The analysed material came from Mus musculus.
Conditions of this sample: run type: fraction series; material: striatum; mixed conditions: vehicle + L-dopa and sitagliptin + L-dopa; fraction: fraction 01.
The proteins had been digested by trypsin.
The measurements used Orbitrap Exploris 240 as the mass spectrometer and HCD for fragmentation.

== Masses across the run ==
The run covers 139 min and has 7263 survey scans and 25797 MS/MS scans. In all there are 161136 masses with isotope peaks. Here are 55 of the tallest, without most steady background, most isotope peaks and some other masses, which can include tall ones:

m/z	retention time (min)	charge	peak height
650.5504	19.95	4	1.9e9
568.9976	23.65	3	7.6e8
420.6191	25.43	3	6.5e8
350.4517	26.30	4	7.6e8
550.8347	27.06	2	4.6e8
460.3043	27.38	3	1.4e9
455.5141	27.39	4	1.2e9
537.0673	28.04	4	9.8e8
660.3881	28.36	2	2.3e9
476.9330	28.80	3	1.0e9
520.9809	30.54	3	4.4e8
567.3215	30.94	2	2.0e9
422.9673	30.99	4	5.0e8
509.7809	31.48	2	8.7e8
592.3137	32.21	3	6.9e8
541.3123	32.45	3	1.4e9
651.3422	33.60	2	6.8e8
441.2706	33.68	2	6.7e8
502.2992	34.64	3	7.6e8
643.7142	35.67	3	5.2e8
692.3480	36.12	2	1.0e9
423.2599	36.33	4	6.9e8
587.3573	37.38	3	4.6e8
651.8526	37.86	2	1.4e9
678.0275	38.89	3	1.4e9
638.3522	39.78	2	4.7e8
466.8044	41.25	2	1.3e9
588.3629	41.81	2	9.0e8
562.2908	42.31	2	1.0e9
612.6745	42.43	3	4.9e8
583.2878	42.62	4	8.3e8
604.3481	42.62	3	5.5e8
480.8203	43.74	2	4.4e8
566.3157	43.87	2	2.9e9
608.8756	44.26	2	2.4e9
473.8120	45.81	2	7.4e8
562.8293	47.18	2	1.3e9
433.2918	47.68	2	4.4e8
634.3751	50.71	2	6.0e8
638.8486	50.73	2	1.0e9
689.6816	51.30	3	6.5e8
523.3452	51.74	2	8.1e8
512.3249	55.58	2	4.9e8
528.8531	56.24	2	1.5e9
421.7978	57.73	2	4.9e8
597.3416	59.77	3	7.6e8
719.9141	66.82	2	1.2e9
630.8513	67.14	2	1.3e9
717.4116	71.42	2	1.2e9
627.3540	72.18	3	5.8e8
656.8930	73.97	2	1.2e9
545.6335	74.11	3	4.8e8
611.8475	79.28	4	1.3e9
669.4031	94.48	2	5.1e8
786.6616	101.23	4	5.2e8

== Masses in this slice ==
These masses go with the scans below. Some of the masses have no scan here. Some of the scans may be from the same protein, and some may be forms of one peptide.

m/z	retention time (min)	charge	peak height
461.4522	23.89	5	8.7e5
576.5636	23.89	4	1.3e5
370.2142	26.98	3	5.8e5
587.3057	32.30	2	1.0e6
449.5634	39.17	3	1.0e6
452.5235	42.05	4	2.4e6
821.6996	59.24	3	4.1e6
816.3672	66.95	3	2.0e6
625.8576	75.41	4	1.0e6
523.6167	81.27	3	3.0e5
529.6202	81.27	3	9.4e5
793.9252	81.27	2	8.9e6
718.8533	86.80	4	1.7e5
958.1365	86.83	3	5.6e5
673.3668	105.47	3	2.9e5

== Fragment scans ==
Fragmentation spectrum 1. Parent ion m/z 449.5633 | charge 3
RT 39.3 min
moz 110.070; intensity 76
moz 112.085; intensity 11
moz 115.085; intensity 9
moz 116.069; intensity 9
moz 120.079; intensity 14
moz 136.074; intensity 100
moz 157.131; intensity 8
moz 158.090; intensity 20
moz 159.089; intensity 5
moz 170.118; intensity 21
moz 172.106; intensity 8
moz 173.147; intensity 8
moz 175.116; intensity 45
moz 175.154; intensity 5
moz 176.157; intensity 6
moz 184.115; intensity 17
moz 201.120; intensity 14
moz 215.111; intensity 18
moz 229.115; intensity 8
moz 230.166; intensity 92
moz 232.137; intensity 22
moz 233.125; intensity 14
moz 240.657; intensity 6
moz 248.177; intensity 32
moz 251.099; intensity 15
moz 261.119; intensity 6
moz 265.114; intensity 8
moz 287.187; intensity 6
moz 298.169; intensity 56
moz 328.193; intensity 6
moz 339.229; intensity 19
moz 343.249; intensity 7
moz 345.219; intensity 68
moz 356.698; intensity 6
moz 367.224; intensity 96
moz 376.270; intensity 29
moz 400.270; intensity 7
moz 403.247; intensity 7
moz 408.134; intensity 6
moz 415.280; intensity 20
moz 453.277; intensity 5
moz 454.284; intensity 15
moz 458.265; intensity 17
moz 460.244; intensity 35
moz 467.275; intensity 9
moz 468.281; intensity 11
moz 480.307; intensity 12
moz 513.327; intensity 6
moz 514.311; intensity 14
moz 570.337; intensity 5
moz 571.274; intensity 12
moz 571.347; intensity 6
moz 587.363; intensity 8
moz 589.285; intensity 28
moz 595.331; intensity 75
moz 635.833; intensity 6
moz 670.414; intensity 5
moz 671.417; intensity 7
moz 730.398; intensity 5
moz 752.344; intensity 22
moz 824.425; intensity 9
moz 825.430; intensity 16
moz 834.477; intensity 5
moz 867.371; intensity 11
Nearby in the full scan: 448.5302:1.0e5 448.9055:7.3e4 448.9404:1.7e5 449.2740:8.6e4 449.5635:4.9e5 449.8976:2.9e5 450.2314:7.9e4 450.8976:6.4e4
Shortlist:
* (+229.16)-HLDYEDLGR | confident, 99%
Source protein: Cholesterol 24-hydroxylase (Cyp46a1, Q9WVK8)
Explained peaks: 110.070 -> imm. H, 112.085 -> imm. R-NH3, 136.074 -> imm. Y, 158.090 -> y1-NH3, 175.116 -> y1, 184.115 -> b1^2, 201.120 -> internal-LD-CO, 215.111 -> y2-NH3, 229.115 -> internal-LD, 230.166 -> tag ion, 232.137 -> y2, 240.657 -> b2^2, 298.169 -> b3^2, 328.193 -> y3-NH3, 339.229 -> a1, 345.219 -> y3, 367.224 -> b1, 408.134 -> internal-DYE, 460.244 -> y4, 480.307 -> b2, 571.274 -> y5-H2O, 589.285 -> y5, 595.331 -> b3, 752.344 -> y6, 867.371 -> y7

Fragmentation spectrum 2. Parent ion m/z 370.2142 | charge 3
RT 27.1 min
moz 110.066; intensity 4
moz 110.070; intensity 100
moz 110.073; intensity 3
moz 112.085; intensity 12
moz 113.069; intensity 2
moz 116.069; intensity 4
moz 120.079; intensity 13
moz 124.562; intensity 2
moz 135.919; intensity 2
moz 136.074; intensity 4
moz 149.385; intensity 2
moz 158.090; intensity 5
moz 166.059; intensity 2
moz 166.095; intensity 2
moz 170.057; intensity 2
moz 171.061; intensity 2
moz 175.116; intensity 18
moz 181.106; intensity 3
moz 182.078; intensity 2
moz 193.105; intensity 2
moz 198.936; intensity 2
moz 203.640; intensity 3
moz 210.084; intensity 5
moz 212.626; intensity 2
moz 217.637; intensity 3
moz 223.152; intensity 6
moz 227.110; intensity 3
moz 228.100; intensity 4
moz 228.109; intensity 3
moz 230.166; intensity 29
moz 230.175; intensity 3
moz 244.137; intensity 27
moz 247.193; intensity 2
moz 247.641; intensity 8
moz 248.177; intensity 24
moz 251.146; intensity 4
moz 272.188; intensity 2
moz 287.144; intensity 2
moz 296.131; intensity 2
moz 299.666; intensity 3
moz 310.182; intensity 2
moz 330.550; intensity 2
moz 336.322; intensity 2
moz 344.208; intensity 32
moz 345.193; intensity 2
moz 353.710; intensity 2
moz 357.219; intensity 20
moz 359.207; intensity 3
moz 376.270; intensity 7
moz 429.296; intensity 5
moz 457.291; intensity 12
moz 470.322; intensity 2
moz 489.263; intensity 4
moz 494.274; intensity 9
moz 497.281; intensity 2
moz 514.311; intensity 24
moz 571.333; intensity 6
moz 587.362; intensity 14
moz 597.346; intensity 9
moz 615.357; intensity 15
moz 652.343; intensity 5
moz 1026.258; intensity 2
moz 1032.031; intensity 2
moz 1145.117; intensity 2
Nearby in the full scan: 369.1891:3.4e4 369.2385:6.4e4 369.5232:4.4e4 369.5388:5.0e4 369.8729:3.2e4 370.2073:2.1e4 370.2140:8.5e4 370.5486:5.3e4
Shortlist:
* (+229.16)-NLGTHLS(-18.01)R | fairly confident, 90%
Source protein: Arf-GAP with GTPase, ANK repeat and PH domain-containing protein 1 (Agap1, Q8BXK8) (or a close relative)
Explained peaks: 110.070 -> imm. H, 112.085 -> imm. R-NH3, 158.090 -> y1-NH3, 175.116 -> y1, 223.152 -> internal-HL-CO, 227.110 -> y2-NH3, 230.166 -> tag ion, 244.137 -> y2, 247.641 -> y4^2, 251.146 -> internal-HL, 296.131 -> internal-GTH, 344.208 -> b1, 357.219 -> y3, 429.296 -> a2, 457.291 -> b2, 494.274 -> y4, 497.281 -> b3-NH3, 514.311 -> b3, 587.362 -> a4, 597.346 -> b4-H2O, 615.357 -> b4, 652.343 -> y6

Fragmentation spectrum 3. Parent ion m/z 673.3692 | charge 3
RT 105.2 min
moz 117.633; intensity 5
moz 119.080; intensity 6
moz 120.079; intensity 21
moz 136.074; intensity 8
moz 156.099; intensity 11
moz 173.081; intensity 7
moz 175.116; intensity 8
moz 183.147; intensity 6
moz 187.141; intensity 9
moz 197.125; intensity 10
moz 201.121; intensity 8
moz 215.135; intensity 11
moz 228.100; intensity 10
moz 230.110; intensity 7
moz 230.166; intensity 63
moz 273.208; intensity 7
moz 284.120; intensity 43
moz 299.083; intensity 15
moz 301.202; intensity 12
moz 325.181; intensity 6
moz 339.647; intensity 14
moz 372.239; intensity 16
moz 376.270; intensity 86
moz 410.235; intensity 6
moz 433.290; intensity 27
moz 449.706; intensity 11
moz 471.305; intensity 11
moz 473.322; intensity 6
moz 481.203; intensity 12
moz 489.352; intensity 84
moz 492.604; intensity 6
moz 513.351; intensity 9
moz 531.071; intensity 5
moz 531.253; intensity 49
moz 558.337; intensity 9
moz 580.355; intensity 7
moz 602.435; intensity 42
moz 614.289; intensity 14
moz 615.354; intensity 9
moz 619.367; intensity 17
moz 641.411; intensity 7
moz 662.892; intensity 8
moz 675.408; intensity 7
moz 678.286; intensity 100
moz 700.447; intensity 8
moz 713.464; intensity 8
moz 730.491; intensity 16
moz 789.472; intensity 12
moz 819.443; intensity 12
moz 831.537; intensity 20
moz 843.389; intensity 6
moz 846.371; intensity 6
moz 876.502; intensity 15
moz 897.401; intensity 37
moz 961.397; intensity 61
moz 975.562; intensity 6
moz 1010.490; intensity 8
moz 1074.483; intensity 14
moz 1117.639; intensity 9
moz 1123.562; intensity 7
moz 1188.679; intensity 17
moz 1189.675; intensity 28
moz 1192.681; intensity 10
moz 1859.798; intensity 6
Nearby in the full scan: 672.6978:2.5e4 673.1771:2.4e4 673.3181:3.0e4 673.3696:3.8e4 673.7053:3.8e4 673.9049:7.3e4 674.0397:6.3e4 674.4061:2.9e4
Shortlist:
* (+229.16)-GEDM(+15.99)PADILTQILK(+229.16) | confident, 99%
Source protein: Cholesterol 24-hydroxylase (Cyp46a1, Q9WVK8)
Explained peaks: 187.141 -> internal-LT-CO, 197.125 -> internal-LT-H2O, 215.135 -> internal-LT, 230.110 -> internal-TQ, 230.166 -> tag ion, 284.120 -> internal-PAD, 376.270 -> y1, 489.352 -> y2, 531.253 -> b3, 602.435 -> y3, 614.289 -> b4-CH4SO, 678.286 -> b4, 713.464 -> y4-NH3, 730.491 -> y4, 831.537 -> y5, 846.371 -> b6, 897.401 -> b7-CH4SO, 961.397 -> b7, 1010.490 -> b8-CH4SO, 1074.483 -> b8, 1123.562 -> b9-CH4SO

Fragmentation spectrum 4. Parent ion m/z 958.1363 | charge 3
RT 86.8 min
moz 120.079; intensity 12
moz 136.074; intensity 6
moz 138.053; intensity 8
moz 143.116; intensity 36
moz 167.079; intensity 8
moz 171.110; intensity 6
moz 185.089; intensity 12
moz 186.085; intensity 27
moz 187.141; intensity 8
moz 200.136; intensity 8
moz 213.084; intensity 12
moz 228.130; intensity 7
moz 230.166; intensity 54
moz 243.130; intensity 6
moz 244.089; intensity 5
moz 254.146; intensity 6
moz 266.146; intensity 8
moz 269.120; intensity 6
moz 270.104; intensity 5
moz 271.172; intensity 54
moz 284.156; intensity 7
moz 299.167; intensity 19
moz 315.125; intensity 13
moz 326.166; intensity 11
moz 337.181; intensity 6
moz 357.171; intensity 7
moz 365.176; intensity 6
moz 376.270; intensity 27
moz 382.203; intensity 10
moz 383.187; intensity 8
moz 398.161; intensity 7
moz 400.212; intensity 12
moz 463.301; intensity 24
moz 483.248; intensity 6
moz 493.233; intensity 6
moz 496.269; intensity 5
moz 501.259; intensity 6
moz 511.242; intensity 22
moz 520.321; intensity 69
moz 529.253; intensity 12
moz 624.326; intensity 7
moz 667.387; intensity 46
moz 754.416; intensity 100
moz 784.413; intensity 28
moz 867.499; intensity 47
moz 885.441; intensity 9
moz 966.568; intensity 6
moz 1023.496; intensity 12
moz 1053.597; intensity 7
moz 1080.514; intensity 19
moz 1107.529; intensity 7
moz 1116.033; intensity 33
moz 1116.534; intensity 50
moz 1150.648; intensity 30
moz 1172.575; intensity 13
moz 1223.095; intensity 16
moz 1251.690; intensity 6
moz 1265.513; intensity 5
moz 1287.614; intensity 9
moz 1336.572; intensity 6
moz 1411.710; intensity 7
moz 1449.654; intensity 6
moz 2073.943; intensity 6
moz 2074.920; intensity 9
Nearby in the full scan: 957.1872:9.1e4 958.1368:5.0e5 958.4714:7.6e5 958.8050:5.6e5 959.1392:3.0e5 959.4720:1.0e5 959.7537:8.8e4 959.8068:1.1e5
Shortlist:
* AGGIETIANEFSDRC(+57.02)TPSVISFGSK(+229.16) | confident, 99%
Source protein: Heat shock protein 105 kDa (Hsph1, Q61699)
Explained peaks: 120.079 -> imm. F, 143.116 -> internal-GI-CO, 167.079 -> internal-PS-H2O, 171.110 -> internal-GI, 185.089 -> internal-PS, 186.085 -> b3, 228.130 -> internal-GGI, 230.166 -> tag ion, 243.130 -> internal-IE, 244.089 -> internal-NE, 266.146 -> internal-PSV-H2O, 271.172 -> a4, 284.156 -> internal-PSV, 299.167 -> b4, 315.125 -> internal-ANE, 357.171 -> internal-GGIE, 376.270 -> y1, 400.212 -> internal-TIAN, 463.301 -> y2, 501.259 -> a6, 511.242 -> b6-H2O, 520.321 -> y3, 529.253 -> b6, 624.326 -> b7-H2O, 667.387 -> y4, 754.416 -> y5, 784.413 -> y12^2, 867.499 -> y6, 885.441 -> y14^2, 966.568 -> y7, 1023.496 -> y16^2, 1053.597 -> y8, 1080.514 -> y17^2, 1107.529 -> y18-NH3^2, 1116.033 -> y18^2, 1116.534 -> y18^2+i, 1150.648 -> y9, 1172.575 -> y19^2, 1223.095 -> y20^2, 1251.690 -> y10, 1287.614 -> y21^2, 1411.710 -> y11

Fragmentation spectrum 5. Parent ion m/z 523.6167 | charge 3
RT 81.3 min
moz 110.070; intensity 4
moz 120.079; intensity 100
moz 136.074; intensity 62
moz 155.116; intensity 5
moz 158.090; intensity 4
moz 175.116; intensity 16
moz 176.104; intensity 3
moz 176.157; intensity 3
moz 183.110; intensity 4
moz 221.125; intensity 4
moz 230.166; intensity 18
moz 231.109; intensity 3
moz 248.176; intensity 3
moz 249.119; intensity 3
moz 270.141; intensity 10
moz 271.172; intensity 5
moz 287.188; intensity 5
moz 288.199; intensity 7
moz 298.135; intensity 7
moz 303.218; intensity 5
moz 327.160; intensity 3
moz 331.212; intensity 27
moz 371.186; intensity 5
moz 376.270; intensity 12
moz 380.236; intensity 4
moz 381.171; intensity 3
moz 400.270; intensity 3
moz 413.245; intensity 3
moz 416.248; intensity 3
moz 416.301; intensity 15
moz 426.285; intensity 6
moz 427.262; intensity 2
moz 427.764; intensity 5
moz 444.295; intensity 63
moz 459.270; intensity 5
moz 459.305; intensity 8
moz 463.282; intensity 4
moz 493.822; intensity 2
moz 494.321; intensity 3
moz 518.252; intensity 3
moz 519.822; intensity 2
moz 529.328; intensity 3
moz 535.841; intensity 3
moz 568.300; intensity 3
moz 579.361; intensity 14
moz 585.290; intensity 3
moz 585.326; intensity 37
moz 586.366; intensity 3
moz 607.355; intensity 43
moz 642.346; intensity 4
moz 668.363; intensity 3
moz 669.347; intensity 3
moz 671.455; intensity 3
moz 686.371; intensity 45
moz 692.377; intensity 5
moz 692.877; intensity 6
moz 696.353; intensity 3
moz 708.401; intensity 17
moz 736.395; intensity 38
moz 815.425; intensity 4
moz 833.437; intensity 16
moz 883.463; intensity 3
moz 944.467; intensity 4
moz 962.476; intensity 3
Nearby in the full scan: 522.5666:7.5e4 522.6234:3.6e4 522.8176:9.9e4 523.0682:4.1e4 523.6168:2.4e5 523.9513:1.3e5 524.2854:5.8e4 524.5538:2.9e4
Shortlist:
* (+229.16)-TIYEFTDT(-18.01)VIR | tentative, 55%
* (+229.16)-TIYEFTD(-18.01)TVIR | doubtful, 30%
Positional isomers that this scan does not fully resolve.
Source protein: [Pyruvate dehydrogenase (acetyl-transferring)] kinase isozyme 1, mitochondrial (Pdk1, Q8BFP9)
Explained peaks (top candidate): 120.079 -> imm. F, 136.074 -> imm. Y, 155.116 -> internal-T(-18.01)V-CO, 158.090 -> y1-NH3, 175.116 -> y1, 183.110 -> internal-T(-18.01)V, 221.125 -> internal-FT-CO, 230.166 -> tag ion, 231.109 -> internal-FT-H2O, 249.119 -> internal-FT, 271.172 -> y2-NH3, 288.199 -> y2, 298.135 -> internal-DT(-18.01)V, 303.218 -> a1, 331.212 -> b1, 416.301 -> a2, 426.285 -> b2-H2O, 444.295 -> b2, 568.300 -> y5-NH3, 579.361 -> a3, 585.326 -> y5, 607.355 -> b3, 668.363 -> y6-H2O, 669.347 -> y6-NH3, 686.371 -> y6, 708.401 -> a4, 736.395 -> b4, 815.425 -> y7-H2O, 833.437 -> y7, 883.463 -> b5, 944.467 -> y8-H2O, 962.476 -> y8

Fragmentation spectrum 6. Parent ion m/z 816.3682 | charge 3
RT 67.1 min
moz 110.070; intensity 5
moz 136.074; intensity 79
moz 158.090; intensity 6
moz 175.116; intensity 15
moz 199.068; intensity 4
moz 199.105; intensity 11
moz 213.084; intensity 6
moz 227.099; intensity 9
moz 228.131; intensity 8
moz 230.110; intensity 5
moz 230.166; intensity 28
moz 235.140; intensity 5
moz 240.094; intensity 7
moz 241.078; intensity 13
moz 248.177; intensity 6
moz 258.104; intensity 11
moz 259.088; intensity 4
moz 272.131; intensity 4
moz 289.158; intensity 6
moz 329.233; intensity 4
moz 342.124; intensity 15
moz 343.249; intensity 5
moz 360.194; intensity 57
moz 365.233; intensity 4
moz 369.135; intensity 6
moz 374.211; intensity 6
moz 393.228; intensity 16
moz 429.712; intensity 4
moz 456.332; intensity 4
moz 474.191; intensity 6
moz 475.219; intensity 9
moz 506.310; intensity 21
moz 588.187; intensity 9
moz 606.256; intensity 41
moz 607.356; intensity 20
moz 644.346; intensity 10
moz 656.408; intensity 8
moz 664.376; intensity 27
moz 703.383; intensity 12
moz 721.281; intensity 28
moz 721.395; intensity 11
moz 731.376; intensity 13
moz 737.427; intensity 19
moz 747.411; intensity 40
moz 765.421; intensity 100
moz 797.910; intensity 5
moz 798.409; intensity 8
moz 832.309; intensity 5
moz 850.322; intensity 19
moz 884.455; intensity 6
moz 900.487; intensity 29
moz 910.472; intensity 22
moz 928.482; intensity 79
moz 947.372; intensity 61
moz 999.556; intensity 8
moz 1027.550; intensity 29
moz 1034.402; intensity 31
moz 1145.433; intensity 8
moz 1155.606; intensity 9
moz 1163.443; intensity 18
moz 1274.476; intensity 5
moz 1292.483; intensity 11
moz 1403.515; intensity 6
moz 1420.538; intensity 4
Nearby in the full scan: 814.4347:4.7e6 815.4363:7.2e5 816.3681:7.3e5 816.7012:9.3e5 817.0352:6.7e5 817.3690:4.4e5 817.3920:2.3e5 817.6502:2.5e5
Shortlist:
* (+229.16)-YLTGTYVQEESPEDMDAGGR | confident, 99%
Source protein: a variant or close relative of Arf-GAP with GTPase, ANK repeat and PH domain-containing protein 1 (Agap1, Q8BXK8)
Explained peaks: 136.074 -> imm. Y, 158.090 -> y1-NH3, 175.116 -> y1, 199.105 -> internal-PE-CO, 227.099 -> internal-PE, 228.131 -> internal-VQ, 230.110 -> internal-QE-CO, 230.166 -> tag ion, 240.094 -> internal-QE-H2O, 241.078 -> internal-EE-H2O, 258.104 -> internal-QE, 259.088 -> internal-EE, 272.131 -> y3-NH3, 289.158 -> y3, 342.124 -> internal-PED, 360.194 -> y4, 365.233 -> a1, 393.228 -> b1, 474.191 -> y9^2, 475.219 -> y5, 506.310 -> b2, 588.187 -> internal-PEDMD, 606.256 -> y6, 607.356 -> b3, 664.376 -> b4, 721.281 -> y7, 737.427 -> a5, 747.411 -> b5-H2O, 765.421 -> b5, 832.309 -> y8-H2O, 850.322 -> y8, 900.487 -> a6, 910.472 -> b6-H2O, 928.482 -> b6, 947.372 -> y9, 999.556 -> a7, 1027.550 -> b7, 1034.402 -> y10, 1145.433 -> y11-H2O, 1155.606 -> b8, 1163.443 -> y11, 1274.476 -> y12-H2O, 1292.483 -> y12, 1403.515 -> y13-NH3, 1420.538 -> y13

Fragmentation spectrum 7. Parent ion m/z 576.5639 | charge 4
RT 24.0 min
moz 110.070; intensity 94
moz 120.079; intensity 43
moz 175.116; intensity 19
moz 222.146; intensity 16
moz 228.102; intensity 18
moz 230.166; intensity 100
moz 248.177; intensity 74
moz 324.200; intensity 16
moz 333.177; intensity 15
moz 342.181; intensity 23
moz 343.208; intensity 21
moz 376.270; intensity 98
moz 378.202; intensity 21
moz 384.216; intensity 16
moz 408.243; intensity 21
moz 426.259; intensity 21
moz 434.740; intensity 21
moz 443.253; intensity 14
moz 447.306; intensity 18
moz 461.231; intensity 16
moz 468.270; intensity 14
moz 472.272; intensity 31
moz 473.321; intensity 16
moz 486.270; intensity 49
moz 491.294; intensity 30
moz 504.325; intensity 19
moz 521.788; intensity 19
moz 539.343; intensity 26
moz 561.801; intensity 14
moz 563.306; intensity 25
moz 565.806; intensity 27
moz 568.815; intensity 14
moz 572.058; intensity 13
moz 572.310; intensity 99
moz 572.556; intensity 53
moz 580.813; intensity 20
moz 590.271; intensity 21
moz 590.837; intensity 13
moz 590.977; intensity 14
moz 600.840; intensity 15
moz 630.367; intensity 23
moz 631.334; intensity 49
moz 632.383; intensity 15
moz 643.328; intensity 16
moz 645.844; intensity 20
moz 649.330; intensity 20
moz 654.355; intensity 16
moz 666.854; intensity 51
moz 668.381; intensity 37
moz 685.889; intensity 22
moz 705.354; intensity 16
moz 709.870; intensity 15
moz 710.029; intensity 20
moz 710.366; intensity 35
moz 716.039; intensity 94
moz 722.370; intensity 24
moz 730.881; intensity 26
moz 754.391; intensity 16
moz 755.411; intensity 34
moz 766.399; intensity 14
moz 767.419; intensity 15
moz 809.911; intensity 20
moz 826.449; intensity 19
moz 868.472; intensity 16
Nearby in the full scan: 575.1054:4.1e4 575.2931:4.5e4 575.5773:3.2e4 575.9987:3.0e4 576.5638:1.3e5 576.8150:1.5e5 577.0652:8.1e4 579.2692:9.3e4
Shortlist:
* (+229.16)-GRLESAQATFQTHRDK(+229.16) | confident, 99%
Source protein: Arfaptin-2 (Arfip2, Q8K221)
Explained peaks: 110.070 -> imm. H, 120.079 -> imm. F, 222.146 -> b2^2, 230.166 -> tag ion, 324.200 -> y3^2, 343.208 -> b4^2, 376.270 -> y1, 384.216 -> y4-NH3^2, 426.259 -> b2-NH3, 434.740 -> y5-NH3^2, 443.253 -> y5^2, 486.270 -> b7^2, 491.294 -> y2, 521.788 -> b8^2, 539.343 -> b3-NH3, 563.306 -> b9-H2O^2, 572.058 -> parent-H2O^4, 572.310 -> b9^2, 580.813 -> y7^2, 630.367 -> y3-NH3, 631.334 -> y8^2, 643.328 -> b15^3, 645.844 -> b10^2, 666.854 -> y9^2, 668.381 -> b4-NH3, 709.870 -> b11^2, 722.370 -> y10-NH3^2, 730.881 -> y10^2, 755.411 -> b5-NH3, 766.399 -> y11^2, 767.419 -> y4-NH3, 809.911 -> y12^2, 826.449 -> b6-NH3, 868.472 -> y5-NH3

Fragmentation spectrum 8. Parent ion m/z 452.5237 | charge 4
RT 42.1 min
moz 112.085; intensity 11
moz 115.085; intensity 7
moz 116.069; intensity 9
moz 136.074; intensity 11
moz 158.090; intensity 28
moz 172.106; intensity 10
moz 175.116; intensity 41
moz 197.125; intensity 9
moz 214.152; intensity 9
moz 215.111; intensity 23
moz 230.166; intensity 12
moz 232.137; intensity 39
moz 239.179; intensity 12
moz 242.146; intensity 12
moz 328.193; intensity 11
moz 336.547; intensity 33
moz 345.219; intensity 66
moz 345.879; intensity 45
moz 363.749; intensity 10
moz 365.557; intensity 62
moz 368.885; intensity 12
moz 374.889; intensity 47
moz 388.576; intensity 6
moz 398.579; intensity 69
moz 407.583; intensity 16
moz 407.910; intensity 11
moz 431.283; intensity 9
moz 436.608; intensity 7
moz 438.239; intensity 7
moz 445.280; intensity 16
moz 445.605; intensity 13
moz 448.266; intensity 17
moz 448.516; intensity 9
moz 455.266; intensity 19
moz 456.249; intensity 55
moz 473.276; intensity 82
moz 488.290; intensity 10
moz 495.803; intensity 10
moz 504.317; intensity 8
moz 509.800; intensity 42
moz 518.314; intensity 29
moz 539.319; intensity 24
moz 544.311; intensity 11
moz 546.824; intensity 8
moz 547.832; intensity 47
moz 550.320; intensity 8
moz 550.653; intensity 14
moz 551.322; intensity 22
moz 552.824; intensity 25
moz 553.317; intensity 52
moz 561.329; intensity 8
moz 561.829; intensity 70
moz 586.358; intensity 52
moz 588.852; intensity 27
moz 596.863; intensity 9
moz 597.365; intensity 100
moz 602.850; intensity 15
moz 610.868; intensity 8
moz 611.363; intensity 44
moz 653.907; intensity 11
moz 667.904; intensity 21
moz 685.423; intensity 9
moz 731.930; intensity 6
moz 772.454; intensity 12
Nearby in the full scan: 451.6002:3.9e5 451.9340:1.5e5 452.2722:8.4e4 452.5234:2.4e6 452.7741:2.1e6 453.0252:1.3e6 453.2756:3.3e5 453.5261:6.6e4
Shortlist:
* (+229.16)-RK(+229.16)YESVLQLGR | confident, 99%
Source protein: Arfaptin-2 (Arfip2, Q8K221)
Explained peaks: 112.085 -> imm. R-NH3, 136.074 -> imm. Y, 158.090 -> y1-NH3, 175.116 -> y1, 214.152 -> internal-LQ-CO, 215.111 -> y2-NH3, 230.166 -> tag ion, 232.137 -> y2, 242.146 -> internal-LQ, 328.193 -> y3-NH3, 345.219 -> y3, 345.879 -> b4^3, 363.749 -> b2-NH3^2, 374.889 -> b5^3, 407.910 -> b6^3, 445.280 -> b3-NH3^2, 445.605 -> b7^3, 448.266 -> parent-NH3^4, 448.516 -> parent-NH3^4+i, 455.266 -> y4-H2O, 456.249 -> y4-NH3, 473.276 -> y4, 488.290 -> b8^3, 509.800 -> b4-NH3^2, 518.314 -> b4^2, 552.824 -> b5-H2O^2, 553.317 -> b5-NH3^2, 561.829 -> b5^2, 586.358 -> y5, 602.850 -> b6-NH3^2, 611.363 -> b6^2, 667.904 -> b7^2, 685.423 -> y6, 731.930 -> b8^2, 772.454 -> y7

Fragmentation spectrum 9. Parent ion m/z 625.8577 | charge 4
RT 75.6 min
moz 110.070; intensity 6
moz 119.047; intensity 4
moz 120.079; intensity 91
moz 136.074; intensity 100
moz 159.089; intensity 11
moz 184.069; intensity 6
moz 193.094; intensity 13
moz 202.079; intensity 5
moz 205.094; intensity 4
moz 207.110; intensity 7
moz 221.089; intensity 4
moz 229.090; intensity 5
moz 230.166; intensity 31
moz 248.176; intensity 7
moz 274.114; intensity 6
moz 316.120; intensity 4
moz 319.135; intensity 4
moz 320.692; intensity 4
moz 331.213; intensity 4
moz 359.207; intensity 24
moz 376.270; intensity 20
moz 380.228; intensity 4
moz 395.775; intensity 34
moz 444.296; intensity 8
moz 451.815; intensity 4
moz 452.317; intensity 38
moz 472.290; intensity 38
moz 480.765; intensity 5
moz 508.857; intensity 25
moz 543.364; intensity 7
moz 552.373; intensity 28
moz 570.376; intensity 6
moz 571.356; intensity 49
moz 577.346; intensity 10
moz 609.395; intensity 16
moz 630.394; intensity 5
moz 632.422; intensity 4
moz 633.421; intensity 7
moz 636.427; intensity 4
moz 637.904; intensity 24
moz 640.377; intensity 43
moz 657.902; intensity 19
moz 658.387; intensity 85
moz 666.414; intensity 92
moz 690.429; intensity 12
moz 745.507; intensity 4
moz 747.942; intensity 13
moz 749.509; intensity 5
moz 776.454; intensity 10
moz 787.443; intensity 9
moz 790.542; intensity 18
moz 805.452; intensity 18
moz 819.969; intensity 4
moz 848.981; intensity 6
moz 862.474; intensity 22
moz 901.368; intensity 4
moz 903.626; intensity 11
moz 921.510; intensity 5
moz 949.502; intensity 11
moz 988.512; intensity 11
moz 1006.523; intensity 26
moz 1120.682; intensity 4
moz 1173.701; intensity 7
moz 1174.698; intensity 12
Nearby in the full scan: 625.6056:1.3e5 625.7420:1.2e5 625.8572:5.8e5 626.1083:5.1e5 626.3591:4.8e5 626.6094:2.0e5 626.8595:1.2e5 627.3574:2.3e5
Shortlist:
* (+229.16)-EIVSFGSGYGGNSLLGK(+229.16)K(+229.16) | confident, 99%
Source protein: Phosphoenolpyruvate carboxykinase [GTP], mitochondrial (Pck2, Q8BH04)
Explained peaks: 120.079 -> imm. F, 136.074 -> imm. Y, 184.069 -> internal-NS-H2O, 193.094 -> internal-GY-CO, 202.079 -> internal-NS, 205.094 -> internal-FG, 221.089 -> internal-GY, 229.090 -> internal-GGN, 230.166 -> tag ion, 316.120 -> internal-GGNS, 331.213 -> a1, 359.207 -> b1, 376.270 -> y1, 395.775 -> y3^2, 444.296 -> a2, 452.317 -> y4^2, 472.290 -> b2, 508.857 -> y5^2, 543.364 -> a3, 552.373 -> y6^2, 571.356 -> b3, 609.395 -> y7^2, 630.394 -> a4, 637.904 -> y8^2, 640.377 -> b4-H2O, 657.902 -> y9-NH3^2, 658.387 -> b4, 666.414 -> y9^2, 747.942 -> y10^2, 776.454 -> y11^2, 787.443 -> b5-H2O, 790.542 -> y3, 805.452 -> b5, 819.969 -> y12^2, 862.474 -> b6, 903.626 -> y4, 921.510 -> a7, 949.502 -> b7, 988.512 -> b8-H2O, 1006.523 -> b8

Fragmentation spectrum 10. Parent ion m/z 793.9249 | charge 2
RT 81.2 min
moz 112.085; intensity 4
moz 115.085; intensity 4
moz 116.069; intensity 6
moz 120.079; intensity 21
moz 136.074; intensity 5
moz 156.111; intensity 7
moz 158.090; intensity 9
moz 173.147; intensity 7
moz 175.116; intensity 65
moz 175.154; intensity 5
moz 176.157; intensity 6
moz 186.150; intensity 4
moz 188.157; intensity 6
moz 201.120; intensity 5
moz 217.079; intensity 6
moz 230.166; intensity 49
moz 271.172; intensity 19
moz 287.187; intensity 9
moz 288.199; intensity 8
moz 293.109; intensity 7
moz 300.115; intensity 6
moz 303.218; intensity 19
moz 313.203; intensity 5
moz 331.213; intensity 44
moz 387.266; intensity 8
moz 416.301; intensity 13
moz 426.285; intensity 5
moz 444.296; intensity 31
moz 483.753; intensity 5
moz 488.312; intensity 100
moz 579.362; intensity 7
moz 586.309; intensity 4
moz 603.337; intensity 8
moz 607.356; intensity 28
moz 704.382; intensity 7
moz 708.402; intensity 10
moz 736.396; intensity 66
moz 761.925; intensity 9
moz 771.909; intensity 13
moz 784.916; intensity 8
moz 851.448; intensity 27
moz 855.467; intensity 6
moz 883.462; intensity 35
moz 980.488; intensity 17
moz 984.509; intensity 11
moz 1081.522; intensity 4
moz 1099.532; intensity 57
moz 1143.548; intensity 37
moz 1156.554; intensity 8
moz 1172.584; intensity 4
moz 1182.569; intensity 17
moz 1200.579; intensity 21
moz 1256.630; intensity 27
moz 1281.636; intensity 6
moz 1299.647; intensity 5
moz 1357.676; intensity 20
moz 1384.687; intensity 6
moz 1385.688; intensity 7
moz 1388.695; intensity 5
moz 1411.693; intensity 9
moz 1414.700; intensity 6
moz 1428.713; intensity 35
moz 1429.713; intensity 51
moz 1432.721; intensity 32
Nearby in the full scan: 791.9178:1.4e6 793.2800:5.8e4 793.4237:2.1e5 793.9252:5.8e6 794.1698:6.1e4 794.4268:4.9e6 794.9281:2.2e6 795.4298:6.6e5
Shortlist:
* (+229.16)-TIYEFTDTVIR | confident, 99%
Source protein: [Pyruvate dehydrogenase (acetyl-transferring)] kinase isozyme 1, mitochondrial (Pdk1, Q8BFP9)
Explained peaks: 112.085 -> imm. R-NH3, 120.079 -> imm. F, 136.074 -> imm. Y, 158.090 -> y1-NH3, 175.116 -> y1, 201.120 -> internal-TV, 217.079 -> internal-TD, 230.166 -> tag ion, 271.172 -> y2-NH3, 288.199 -> y2, 293.109 -> internal-YE, 303.218 -> a1, 331.213 -> b1, 387.266 -> y3, 416.301 -> a2, 426.285 -> b2-H2O, 444.296 -> b2, 488.312 -> y4, 579.362 -> a3, 586.309 -> y5-NH3, 603.337 -> y5, 607.356 -> b3, 704.382 -> y6, 708.402 -> a4, 736.396 -> b4, 784.916 -> parent-H2O^2, 851.448 -> y7, 855.467 -> a5, 883.462 -> b5, 980.488 -> y8, 984.509 -> b6, 1081.522 -> b7-H2O, 1099.532 -> b7, 1143.548 -> y9, 1172.584 -> a8, 1182.569 -> b8-H2O, 1200.579 -> b8, 1256.630 -> y10, 1281.636 -> b9-H2O, 1299.647 -> b9

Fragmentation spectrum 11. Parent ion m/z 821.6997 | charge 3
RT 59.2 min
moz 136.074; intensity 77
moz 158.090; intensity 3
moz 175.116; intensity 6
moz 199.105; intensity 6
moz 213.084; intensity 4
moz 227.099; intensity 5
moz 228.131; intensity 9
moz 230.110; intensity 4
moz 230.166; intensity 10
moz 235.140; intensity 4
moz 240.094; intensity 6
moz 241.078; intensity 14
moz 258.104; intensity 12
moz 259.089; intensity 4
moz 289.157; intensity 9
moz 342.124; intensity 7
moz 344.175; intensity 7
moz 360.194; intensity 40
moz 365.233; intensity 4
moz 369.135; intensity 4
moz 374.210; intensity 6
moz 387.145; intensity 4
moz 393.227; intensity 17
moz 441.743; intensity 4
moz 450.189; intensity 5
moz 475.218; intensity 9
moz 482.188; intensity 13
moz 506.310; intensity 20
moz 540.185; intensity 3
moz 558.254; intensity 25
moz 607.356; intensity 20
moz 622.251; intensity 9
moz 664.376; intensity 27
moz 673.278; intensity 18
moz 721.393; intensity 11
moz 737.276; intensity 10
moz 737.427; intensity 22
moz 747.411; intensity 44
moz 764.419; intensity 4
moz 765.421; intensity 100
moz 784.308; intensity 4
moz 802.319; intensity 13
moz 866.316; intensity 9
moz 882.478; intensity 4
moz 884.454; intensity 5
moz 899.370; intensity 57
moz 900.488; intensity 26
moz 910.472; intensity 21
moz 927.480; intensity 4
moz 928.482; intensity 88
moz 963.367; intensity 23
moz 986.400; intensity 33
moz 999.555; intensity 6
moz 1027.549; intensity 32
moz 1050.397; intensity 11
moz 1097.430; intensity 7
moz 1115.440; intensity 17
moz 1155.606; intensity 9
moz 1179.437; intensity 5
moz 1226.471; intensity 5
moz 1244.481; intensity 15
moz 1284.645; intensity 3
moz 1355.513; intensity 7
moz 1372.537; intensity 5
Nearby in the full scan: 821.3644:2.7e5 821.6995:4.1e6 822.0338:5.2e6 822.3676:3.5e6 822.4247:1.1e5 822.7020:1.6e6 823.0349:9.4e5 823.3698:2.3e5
Against scan 6, this peptide measures about 15.99 Da heavier. Shared peaks include scan 6's b5, b6, b7, b8, y1, y3, y4 and y5. Moved by the same mass, divided by the ion's charge: scan 6's y6 to 622.251, y7 to 737.276, y8 to 866.316, y9 to 963.367, y9^2 to 482.188.
Shortlist:
* (+229.16)-YLTGTYVQEESPEDM(+15.99)DAGGR | confident, 99%
Source protein: a variant or close relative of Arf-GAP with GTPase, ANK repeat and PH domain-containing protein 1 (Agap1, Q8BXK8)
Explained peaks: 136.074 -> imm. Y, 158.090 -> y1-NH3, 175.116 -> y1, 199.105 -> internal-PE-CO, 227.099 -> internal-PE, 228.131 -> internal-VQ, 230.110 -> internal-QE-CO, 230.166 -> tag ion, 240.094 -> internal-QE-H2O, 241.078 -> internal-EE-H2O, 258.104 -> internal-QE, 259.089 -> internal-EE, 289.157 -> y3, 342.124 -> internal-PED, 360.194 -> y4, 365.233 -> a1, 369.135 -> internal-QEE-H2O, 387.145 -> internal-QEE, 393.227 -> b1, 450.189 -> y9-CH4SO^2, 475.218 -> y5, 482.188 -> y9^2, 506.310 -> b2, 558.254 -> y6-CH4SO, 607.356 -> b3, 622.251 -> y6, 664.376 -> b4, 673.278 -> y7-CH4SO, 737.276 -> y7, 737.427 -> a5, 747.411 -> b5-H2O, 765.421 -> b5, 802.319 -> y8-CH4SO, 866.316 -> y8, 899.370 -> y9-CH4SO, 900.488 -> a6, 910.472 -> b6-H2O, 928.482 -> b6, 963.367 -> y9, 986.400 -> y10-CH4SO, 999.555 -> a7, 1027.549 -> b7, 1050.397 -> y10, 1115.440 -> y11-CH4SO, 1155.606 -> b8, 1179.437 -> y11, 1244.481 -> y12-CH4SO, 1284.645 -> b9, 1372.537 -> y13-CH4SO

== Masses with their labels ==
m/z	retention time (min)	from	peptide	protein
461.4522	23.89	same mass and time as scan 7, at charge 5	(+229.16)-GRLESAQATFQTHRDK(+229.16)	Arfip2
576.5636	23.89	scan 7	(+229.16)-GRLESAQATFQTHRDK(+229.16)	Arfip2
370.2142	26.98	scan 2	(+229.16)-NLGTHLS(-18.01)R	Agap1 (or a close relative)
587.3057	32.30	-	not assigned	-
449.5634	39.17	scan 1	(+229.16)-HLDYEDLGR	Cyp46a1
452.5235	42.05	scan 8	(+229.16)-RK(+229.16)YESVLQLGR	Arfip2
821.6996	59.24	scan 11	(+229.16)-YLTGTYVQEESPEDM(+15.99)DAGGR	a variant or close relative of Agap1
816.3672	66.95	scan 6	(+229.16)-YLTGTYVQEESPEDMDAGGR	a variant or close relative of Agap1
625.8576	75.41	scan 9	(+229.16)-EIVSFGSGYGGNSLLGK(+229.16)K(+229.16)	Pck2
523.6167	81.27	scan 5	(+229.16)-TIYEFTDT(-18.01)VIR (site uncertain)	Pdk1
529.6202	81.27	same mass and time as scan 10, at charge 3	(+229.16)-TIYEFTDTVIR	Pdk1
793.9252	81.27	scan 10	(+229.16)-TIYEFTDTVIR	Pdk1
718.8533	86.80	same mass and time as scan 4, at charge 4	AGGIETIANEFSDRC(+57.02)TPSVISFGSK(+229.16)	Hsph1
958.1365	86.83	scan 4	AGGIETIANEFSDRC(+57.02)TPSVISFGSK(+229.16)	Hsph1
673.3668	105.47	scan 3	(+229.16)-GEDM(+15.99)PADILTQILK(+229.16)	Cyp46a1

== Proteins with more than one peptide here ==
- Scans 1 and 3: 2 peptides of Cholesterol 24-hydroxylase (Cyp46a1, Q9WVK8). These scans cover residues 268-281 and 341-349 of its 500 residues.
- Scans 2, 6 and 11: 2 peptides of Arf-GAP with GTPase, ANK repeat and PH domain-containing protein 1 (Agap1, Q8BXK8) or of its close relatives.
- Scans 7 and 8: 2 peptides of Arfaptin-2 (Arfip2, Q8K221). These scans cover residues 138-148 and 256-271 of its 341 residues.